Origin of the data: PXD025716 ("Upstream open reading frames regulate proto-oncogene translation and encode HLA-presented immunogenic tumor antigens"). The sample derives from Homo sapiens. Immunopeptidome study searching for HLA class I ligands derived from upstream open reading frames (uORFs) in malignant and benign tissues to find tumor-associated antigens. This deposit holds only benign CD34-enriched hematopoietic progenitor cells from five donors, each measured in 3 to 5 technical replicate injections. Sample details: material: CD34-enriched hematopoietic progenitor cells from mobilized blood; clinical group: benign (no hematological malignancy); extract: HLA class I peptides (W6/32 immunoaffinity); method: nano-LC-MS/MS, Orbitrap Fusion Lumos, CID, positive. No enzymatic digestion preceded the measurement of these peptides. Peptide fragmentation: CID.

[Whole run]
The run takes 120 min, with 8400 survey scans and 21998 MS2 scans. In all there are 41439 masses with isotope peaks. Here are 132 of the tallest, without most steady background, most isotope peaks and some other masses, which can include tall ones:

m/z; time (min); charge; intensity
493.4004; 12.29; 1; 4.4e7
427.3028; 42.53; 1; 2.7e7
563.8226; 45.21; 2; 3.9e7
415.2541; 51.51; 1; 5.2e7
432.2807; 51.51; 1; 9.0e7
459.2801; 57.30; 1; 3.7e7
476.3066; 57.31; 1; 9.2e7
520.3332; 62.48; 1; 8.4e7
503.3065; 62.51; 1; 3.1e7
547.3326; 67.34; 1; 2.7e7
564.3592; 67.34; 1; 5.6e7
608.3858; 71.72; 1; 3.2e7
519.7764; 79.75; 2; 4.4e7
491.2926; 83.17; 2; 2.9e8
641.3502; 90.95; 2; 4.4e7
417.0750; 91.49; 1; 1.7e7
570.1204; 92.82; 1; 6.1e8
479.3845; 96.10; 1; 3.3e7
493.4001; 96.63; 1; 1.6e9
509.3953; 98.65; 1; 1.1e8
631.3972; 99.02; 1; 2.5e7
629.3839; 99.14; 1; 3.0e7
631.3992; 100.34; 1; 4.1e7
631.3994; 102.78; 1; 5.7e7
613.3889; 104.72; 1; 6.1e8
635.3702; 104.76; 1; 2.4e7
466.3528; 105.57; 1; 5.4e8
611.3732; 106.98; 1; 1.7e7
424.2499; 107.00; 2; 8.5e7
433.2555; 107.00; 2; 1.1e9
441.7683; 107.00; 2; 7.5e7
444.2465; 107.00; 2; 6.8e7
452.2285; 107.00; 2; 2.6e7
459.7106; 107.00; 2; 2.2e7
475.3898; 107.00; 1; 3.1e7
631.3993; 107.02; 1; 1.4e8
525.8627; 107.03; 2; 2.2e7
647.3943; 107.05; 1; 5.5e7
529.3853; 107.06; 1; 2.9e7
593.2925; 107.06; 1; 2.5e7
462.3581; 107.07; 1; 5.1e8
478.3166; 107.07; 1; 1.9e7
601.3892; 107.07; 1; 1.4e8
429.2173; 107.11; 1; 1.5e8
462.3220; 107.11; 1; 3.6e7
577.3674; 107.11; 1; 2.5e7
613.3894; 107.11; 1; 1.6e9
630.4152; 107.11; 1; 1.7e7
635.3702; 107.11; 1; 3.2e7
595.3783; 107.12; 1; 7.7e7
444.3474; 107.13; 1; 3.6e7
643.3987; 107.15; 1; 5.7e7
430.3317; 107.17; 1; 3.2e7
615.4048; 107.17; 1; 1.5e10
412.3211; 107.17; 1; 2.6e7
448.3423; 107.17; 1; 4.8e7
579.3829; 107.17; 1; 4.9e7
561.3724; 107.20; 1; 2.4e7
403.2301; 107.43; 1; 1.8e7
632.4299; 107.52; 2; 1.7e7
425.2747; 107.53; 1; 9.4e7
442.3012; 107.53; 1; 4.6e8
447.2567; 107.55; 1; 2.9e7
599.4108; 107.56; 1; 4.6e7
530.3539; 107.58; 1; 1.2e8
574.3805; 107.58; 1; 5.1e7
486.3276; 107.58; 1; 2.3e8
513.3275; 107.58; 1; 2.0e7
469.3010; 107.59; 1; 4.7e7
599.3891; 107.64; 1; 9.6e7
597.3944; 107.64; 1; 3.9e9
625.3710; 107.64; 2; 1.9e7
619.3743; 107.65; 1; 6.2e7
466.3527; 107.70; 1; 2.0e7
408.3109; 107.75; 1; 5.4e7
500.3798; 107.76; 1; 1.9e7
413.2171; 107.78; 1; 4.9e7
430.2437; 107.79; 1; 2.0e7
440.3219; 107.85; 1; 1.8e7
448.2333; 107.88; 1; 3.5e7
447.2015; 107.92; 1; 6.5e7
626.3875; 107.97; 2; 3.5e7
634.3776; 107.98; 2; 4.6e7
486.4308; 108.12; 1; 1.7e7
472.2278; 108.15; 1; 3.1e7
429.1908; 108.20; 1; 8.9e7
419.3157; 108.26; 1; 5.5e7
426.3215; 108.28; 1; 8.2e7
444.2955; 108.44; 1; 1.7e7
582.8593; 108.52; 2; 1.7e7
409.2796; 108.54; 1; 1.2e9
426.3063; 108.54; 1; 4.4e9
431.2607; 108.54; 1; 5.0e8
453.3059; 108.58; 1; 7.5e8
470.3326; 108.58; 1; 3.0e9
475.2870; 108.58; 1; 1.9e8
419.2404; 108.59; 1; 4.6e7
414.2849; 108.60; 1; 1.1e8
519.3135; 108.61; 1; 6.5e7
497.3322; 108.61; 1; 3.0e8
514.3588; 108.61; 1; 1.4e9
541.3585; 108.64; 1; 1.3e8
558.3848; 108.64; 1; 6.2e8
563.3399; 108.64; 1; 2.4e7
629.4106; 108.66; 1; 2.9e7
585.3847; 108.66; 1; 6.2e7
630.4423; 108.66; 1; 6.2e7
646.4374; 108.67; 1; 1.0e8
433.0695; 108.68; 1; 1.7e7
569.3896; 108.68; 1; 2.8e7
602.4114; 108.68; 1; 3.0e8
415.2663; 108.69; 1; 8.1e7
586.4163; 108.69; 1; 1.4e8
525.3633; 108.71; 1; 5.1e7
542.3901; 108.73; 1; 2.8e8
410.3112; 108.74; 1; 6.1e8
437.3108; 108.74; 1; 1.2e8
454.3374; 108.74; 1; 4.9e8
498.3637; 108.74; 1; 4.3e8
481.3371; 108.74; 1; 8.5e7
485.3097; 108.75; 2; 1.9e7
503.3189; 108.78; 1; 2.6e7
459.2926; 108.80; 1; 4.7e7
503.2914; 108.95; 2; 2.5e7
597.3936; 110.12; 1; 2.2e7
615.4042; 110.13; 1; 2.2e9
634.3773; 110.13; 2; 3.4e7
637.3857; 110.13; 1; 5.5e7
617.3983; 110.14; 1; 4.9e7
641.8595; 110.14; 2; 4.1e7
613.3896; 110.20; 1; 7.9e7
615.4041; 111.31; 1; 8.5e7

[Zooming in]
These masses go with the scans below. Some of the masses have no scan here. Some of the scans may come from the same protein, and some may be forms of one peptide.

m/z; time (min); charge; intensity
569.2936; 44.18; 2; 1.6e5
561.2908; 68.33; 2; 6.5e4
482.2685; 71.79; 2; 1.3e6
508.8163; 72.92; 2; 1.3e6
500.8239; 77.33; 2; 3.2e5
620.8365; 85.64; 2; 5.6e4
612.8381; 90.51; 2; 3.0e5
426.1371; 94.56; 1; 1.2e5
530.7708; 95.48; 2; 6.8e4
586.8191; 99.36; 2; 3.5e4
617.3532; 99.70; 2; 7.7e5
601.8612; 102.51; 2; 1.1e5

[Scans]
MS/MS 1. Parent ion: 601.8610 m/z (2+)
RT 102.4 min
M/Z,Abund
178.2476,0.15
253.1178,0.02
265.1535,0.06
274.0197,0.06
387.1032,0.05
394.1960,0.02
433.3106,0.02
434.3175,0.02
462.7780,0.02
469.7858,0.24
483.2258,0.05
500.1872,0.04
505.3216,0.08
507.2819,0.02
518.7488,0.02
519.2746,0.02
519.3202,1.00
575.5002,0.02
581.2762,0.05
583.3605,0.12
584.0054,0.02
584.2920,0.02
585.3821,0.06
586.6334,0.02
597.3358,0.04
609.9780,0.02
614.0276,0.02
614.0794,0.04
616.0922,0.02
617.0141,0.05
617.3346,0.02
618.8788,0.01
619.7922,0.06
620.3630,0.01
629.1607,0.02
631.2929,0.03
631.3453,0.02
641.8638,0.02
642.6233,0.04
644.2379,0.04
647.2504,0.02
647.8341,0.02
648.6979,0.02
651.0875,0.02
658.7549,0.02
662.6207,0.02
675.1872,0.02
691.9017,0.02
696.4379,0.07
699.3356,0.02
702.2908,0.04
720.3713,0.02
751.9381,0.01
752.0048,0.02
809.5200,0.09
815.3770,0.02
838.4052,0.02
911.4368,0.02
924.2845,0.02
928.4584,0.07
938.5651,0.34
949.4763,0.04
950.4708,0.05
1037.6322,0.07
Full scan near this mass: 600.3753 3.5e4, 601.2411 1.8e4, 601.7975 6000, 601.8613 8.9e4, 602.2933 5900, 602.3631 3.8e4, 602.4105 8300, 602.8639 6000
Top candidate: RVLDVILEVF
Estimated confidence: almost certain, 99%
From: THO complex subunit 2 (THOC2, Q8NI27)
Fragment annotation: 265.1535 -> y2 +VF | 394.1960 -> y3 +E | 507.2819 -> y4 +L | 620.3630 -> y5 +I | 583.3605 -> b5 | 696.4379 -> b6 +I | 809.5200 -> b7 +L | 938.5651 -> b8 +E | 469.7858 -> b8 2+ | 1037.6322 -> b9 +V | 519.3202 -> b9 2+

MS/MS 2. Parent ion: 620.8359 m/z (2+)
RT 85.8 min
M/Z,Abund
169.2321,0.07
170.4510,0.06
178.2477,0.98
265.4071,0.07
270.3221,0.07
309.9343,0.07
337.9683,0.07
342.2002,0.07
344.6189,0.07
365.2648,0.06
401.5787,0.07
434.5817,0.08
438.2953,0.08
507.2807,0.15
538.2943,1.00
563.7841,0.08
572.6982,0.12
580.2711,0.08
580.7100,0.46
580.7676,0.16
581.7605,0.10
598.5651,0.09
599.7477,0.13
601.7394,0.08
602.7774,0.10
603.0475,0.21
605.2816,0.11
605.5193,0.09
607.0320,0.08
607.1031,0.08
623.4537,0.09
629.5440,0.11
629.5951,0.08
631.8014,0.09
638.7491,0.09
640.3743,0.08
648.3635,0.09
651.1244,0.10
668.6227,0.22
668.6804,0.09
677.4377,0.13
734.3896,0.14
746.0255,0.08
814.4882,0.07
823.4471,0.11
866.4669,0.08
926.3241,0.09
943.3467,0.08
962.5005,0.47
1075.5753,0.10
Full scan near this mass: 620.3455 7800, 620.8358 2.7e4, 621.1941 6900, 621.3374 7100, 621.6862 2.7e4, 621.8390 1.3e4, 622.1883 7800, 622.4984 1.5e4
Top candidate: KVM[Oxidation]PYVDILF
Estimated confidence: highly likely, 90%
From: Adenosine kinase (ADK, P55263)
Fragment annotation: 507.2807 -> y4 | 866.4669 -> y7 +PYV | 734.3896 -> b6 | 962.5005 -> b8 +DI | 1075.5753 -> b9 +L | 538.2943 -> b9 2+ | 342.2002 -> internal DIL

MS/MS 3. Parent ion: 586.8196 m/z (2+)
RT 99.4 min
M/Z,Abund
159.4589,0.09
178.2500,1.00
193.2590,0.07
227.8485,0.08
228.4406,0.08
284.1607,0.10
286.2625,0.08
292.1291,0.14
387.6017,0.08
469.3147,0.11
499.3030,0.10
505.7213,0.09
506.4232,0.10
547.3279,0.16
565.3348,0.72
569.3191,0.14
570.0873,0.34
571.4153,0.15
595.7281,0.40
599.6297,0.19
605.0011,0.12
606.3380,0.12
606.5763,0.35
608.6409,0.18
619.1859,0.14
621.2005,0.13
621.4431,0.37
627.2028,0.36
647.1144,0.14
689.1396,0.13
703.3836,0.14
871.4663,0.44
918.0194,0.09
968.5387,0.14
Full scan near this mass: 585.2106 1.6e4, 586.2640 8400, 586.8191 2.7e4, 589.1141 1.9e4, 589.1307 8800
Top candidate: STLPALNLASW
Estimated confidence: highly likely, 90%
From: Myeloperoxidase (MPO, P05164)
Fragment annotation: 292.1291 -> y2 +SW | 703.3836 -> y6 | 871.4663 -> y8 +PA | 968.5387 -> b10 | 284.1607 -> b3-H2O | 565.3348 -> b6-H2O

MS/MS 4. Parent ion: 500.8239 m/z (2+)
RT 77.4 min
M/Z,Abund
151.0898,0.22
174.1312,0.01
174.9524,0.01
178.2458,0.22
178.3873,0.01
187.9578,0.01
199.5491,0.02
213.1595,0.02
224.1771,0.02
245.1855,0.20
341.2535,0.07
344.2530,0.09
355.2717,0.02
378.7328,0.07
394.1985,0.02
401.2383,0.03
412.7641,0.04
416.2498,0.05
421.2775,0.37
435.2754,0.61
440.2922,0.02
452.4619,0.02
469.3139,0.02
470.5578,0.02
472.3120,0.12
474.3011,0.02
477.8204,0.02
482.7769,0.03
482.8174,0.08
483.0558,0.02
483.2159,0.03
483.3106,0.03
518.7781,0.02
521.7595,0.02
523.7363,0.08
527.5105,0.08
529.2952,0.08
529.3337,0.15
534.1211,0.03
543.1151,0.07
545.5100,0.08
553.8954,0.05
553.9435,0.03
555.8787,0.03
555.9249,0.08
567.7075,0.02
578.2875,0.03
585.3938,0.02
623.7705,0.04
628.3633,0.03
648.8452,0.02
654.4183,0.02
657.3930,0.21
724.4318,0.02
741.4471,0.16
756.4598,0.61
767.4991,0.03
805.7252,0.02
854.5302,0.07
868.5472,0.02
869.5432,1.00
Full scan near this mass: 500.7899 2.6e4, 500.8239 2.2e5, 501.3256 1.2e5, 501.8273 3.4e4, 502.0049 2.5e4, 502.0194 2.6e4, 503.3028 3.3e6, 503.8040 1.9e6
Top candidate: KSSLLQVLI
Estimated confidence: almost certain, 99%
From: (E3-independent) E2 ubiquitin-conjugating enzyme (UBE2O, Q9C0C9)
Fragment annotation: 245.1855 -> y2 +LI | 344.2530 -> y3 +V | 472.3120 -> y4 +Q | 585.3938 -> y5 +L | 416.2498 -> b4 | 529.3337 -> b5 +L | 657.3930 -> b6 +Q | 756.4598 -> b7 +V | 378.7328 -> b7 2+ | 869.5432 -> b8 +L | 435.2754 -> b8 2+ | 767.4991 -> y7-H2O | 854.5302 -> y8-H2O | 213.1595 -> internal VL | 401.2383 -> internal SSLL

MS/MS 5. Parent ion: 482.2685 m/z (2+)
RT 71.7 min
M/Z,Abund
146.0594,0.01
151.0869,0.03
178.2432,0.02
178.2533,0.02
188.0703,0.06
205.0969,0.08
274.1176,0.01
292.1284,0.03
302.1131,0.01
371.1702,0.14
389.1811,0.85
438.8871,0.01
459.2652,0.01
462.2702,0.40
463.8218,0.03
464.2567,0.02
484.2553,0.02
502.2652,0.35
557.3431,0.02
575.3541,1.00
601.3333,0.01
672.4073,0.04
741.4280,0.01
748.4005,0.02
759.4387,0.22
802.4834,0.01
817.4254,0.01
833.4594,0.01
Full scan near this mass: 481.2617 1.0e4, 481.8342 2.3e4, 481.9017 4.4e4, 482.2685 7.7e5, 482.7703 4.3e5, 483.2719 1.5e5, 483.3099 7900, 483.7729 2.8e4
Top candidate: KSFVLPSW
Estimated confidence: almost certain, 99%
From: Deoxynucleotidyltransferase terminal-interacting protein 1 (DNTTIP1, Q9H147)
Fragment annotation: 205.0969 -> y1 +W | 292.1284 -> y2 +S | 389.1811 -> y3 +P | 502.2652 -> y4 +L | 601.3333 -> y5 +V | 748.4005 -> y6 +F | 462.2702 -> b4 | 575.3541 -> b5 +L | 672.4073 -> b6 +P | 759.4387 -> b7 +S | 274.1176 -> y2-H2O | 371.1702 -> y3-H2O | 484.2553 -> y4-H2O | 817.4254 -> y7-H2O | 557.3431 -> b5-H2O | 741.4280 -> b7-H2O

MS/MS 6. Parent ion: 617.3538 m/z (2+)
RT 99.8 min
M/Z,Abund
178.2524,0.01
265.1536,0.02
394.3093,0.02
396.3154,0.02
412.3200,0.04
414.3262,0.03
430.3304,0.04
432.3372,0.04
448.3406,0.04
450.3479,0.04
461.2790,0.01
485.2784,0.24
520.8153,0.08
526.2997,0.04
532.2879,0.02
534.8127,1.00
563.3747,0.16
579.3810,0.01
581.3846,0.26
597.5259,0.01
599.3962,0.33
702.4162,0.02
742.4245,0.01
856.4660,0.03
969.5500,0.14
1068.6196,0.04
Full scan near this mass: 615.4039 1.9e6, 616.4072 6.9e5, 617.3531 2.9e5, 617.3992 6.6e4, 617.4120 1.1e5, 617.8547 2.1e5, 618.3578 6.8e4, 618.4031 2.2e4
Top candidate: RLFDPINLVF
Estimated confidence: almost certain, 99%
From: Conserved oligomeric Golgi complex subunit 5 (COG5, Q9UP83)
Fragment annotation: 265.1536 -> y2 +VF | 702.4162 -> y6 | 532.2879 -> b4 | 742.4245 -> b6 +PI | 856.4660 -> b7 +N | 969.5500 -> b8 +L | 485.2784 -> b8 2+ | 1068.6196 -> b9 +V | 534.8127 -> b9 2+ | 526.2997 -> b9-NH3 2+

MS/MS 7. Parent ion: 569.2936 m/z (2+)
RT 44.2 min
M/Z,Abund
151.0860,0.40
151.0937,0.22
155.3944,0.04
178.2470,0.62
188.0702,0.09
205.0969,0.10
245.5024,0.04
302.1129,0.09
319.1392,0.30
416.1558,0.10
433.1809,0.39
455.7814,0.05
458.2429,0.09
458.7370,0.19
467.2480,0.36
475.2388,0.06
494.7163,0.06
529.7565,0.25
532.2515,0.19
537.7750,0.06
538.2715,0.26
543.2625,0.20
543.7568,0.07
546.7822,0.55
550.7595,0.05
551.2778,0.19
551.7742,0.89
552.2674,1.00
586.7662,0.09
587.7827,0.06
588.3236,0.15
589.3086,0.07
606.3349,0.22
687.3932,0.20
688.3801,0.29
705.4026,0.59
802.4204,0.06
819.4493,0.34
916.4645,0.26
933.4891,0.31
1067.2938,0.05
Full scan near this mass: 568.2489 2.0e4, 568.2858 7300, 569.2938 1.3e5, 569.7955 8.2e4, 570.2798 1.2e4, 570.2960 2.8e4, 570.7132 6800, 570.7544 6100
Top candidate: QVHQIVNNW
Estimated confidence: almost certain, 99%
From: Mediator of RNA polymerase II transcription subunit 12 (MED12, Q93074)
Fragment annotation: 205.0969 -> y1 +W | 319.1392 -> y2 +N | 433.1809 -> y3 +N | 532.2515 -> y4 +V | 606.3349 -> b5 | 705.4026 -> b6 +V | 819.4493 -> b7 +N | 933.4891 -> b8 +N | 467.2480 -> b8 2+ | 302.1129 -> y2-NH3 | 416.1558 -> y3-NH3 | 475.2388 -> b4-H2O | 588.3236 -> b5-H2O | 589.3086 -> b5-NH3 | 687.3932 -> b6-H2O | 688.3801 -> b6-NH3 | 802.4204 -> b7-NH3 | 916.4645 -> b8-NH3 | 458.2429 -> b8-H2O 2+ | 458.7370 -> b8-NH3 2+

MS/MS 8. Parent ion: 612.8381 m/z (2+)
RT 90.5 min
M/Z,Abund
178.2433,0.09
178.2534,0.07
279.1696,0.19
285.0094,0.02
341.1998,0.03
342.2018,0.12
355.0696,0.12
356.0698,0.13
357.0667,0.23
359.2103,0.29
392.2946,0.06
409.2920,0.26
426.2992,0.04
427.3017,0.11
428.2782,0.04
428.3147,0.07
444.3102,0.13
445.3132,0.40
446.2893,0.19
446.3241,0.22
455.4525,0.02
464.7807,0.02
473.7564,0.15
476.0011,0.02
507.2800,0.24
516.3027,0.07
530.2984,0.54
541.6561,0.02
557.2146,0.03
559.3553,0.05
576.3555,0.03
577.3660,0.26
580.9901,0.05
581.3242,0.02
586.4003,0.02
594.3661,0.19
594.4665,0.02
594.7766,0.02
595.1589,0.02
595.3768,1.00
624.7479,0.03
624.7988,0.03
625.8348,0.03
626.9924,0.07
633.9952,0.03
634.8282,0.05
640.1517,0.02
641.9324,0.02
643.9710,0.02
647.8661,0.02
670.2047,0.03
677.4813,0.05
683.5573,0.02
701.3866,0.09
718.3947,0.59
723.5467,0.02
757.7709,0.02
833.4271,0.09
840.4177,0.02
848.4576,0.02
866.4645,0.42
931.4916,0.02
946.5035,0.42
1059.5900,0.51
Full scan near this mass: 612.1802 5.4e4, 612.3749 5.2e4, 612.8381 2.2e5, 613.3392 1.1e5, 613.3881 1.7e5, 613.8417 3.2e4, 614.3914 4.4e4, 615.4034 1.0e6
Compared with scan 2, this peptide measures about 16.00 Da lighter. Recurring here: that scan's y4 and y7. Moved by the same mass, divided by the ion's charge: that scan's b6 to 718.3947, b8 to 946.5035, b9 to 1059.5900, b9 2+ to 530.2984.
Top candidate: KVMPYVDILF
Estimated confidence: almost certain, 99%
From: Adenosine kinase (ADK, P55263)
Fragment annotation: 279.1696 -> y2 +LF | 507.2800 -> y4 +DI | 866.4645 -> y7 +PYV | 359.2103 -> b3 +KVM | 718.3947 -> b6 +PYV | 833.4271 -> b7 +D | 946.5035 -> b8 +I | 473.7564 -> b8 2+ | 1059.5900 -> b9 +L | 530.2984 -> b9 2+ | 848.4576 -> y7-H2O | 341.1998 -> b3-H2O | 342.2018 -> internal DIL | 701.3866 -> internal PYVDIL

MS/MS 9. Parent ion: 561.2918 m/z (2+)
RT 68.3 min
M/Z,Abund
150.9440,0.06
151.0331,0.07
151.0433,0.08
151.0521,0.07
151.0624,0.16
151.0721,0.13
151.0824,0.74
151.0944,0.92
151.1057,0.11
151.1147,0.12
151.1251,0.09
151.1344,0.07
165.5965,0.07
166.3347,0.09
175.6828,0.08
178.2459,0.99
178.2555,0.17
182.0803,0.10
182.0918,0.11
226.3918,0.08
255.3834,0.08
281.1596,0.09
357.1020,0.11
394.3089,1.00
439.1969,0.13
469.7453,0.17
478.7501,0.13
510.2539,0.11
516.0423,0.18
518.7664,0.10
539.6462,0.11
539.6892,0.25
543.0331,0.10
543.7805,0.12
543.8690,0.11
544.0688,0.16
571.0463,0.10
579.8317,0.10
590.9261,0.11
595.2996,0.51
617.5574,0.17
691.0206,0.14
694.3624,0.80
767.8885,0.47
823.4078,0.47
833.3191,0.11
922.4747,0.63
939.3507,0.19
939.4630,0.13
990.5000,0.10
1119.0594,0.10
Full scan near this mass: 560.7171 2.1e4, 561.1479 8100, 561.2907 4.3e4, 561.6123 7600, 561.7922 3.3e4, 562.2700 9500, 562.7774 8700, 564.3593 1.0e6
Top candidate: QAVEVRWSF
Estimated confidence: almost certain, 99%
From: Mediator of RNA polymerase II transcription subunit 12 (MED12, Q93074)
Fragment annotation: 439.1969 -> y3 +WSF | 595.2996 -> y4 +R | 694.3624 -> y5 +V | 823.4078 -> y6 +E | 922.4747 -> y7 +V | 478.7501 -> b8 2+ | 182.0918 -> b2-H2O | 281.1596 -> b3-H2O | 510.2539 -> b5-NH3 | 939.4630 -> b8-NH3 | 469.7453 -> b8-H2O 2+

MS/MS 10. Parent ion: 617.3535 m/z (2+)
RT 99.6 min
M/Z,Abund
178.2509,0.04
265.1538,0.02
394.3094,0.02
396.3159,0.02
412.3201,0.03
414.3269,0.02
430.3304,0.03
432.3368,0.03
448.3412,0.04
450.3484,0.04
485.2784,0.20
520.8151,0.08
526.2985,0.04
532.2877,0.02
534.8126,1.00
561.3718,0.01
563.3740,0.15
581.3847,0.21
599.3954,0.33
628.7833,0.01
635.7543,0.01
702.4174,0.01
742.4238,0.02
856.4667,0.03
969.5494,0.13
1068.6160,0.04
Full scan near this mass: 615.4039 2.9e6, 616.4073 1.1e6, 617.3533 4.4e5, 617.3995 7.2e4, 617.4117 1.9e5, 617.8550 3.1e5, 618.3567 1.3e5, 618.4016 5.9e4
The same precursor as scan 6 and at about the same time. Shared peaks include scan 6's b6, b7, b8, b8 2+, b9, b9 2+, y2 and y6.
Top candidate: RLFDPINLVF
Estimated confidence: almost certain, 99%
From: Conserved oligomeric Golgi complex subunit 5 (COG5, Q9UP83)
Fragment annotation: 265.1538 -> y2 +VF | 702.4174 -> y6 | 532.2877 -> b4 | 742.4238 -> b6 +PI | 856.4667 -> b7 +N | 969.5494 -> b8 +L | 485.2784 -> b8 2+ | 1068.6160 -> b9 +V | 534.8126 -> b9 2+ | 526.2985 -> b9-NH3 2+

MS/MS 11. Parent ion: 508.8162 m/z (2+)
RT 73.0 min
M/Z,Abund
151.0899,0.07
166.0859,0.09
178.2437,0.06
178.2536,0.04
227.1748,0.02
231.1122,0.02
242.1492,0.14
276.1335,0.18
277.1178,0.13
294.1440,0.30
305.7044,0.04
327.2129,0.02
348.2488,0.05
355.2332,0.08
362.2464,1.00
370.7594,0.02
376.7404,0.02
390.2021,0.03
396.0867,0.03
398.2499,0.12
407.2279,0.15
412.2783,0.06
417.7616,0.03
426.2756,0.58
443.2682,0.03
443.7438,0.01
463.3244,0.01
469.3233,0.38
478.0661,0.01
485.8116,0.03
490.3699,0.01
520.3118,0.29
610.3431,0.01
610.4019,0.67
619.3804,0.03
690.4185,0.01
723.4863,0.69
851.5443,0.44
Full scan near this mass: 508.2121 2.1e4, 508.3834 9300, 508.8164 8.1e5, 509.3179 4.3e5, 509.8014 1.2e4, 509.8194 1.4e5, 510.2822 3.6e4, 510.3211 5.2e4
Top candidate: RVAAVLLQF
Estimated confidence: almost certain, 99%
From: THO complex subunit 2 (THOC2, Q8NI27)
Fragment annotation: 166.0859 -> y1 +F | 294.1440 -> y2 +Q | 407.2279 -> y3 +L | 520.3118 -> y4 +L | 619.3804 -> y5 +V | 690.4185 -> y6 +A | 327.2129 -> b3 +RVA | 398.2499 -> b4 +A | 610.4019 -> b6 +VL | 305.7044 -> b6 2+ | 723.4863 -> b7 +L | 362.2464 -> b7 2+ | 851.5443 -> b8 +Q | 426.2756 -> b8 2+ | 276.1335 -> y2-H2O | 277.1178 -> y2-NH3 | 390.2021 -> y3-NH3 | 417.7616 -> b8-NH3 2+ | 227.1748 -> internal LL | 242.1492 -> internal LQ | 355.2332 -> internal LLQ

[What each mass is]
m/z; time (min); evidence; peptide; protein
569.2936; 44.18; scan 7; QVHQIVNNW; MED12
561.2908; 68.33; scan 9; QAVEVRWSF; MED12
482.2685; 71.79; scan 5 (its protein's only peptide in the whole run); KSFVLPSW; DNTTIP1 (rests on one peptide)
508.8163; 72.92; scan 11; RVAAVLLQF; THOC2
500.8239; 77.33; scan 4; KSSLLQVLI; UBE2O
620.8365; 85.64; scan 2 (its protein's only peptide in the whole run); KVM[Oxidation]PYVDILF; ADK (rests on one peptide)
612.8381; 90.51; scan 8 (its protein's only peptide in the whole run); KVMPYVDILF; ADK (rests on one peptide)
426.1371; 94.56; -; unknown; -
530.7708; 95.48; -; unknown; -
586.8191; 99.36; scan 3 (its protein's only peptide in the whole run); STLPALNLASW; MPO (rests on one peptide)
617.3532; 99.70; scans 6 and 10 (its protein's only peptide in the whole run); RLFDPINLVF; COG5 (rests on one peptide)
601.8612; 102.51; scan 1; RVLDVILEVF; THOC2

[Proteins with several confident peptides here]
- Scans 1 and 11: 2 peptides of THO complex subunit 2 (THOC2, Q8NI27). These scans cover residues 209-218 and 268-276 of its 1593 residues.
- Scans 7 and 9: 2 peptides of Mediator of RNA polymerase II transcription subunit 12 (MED12, Q93074). These scans cover residues 433-441 and 1506-1514 of its 2177 residues.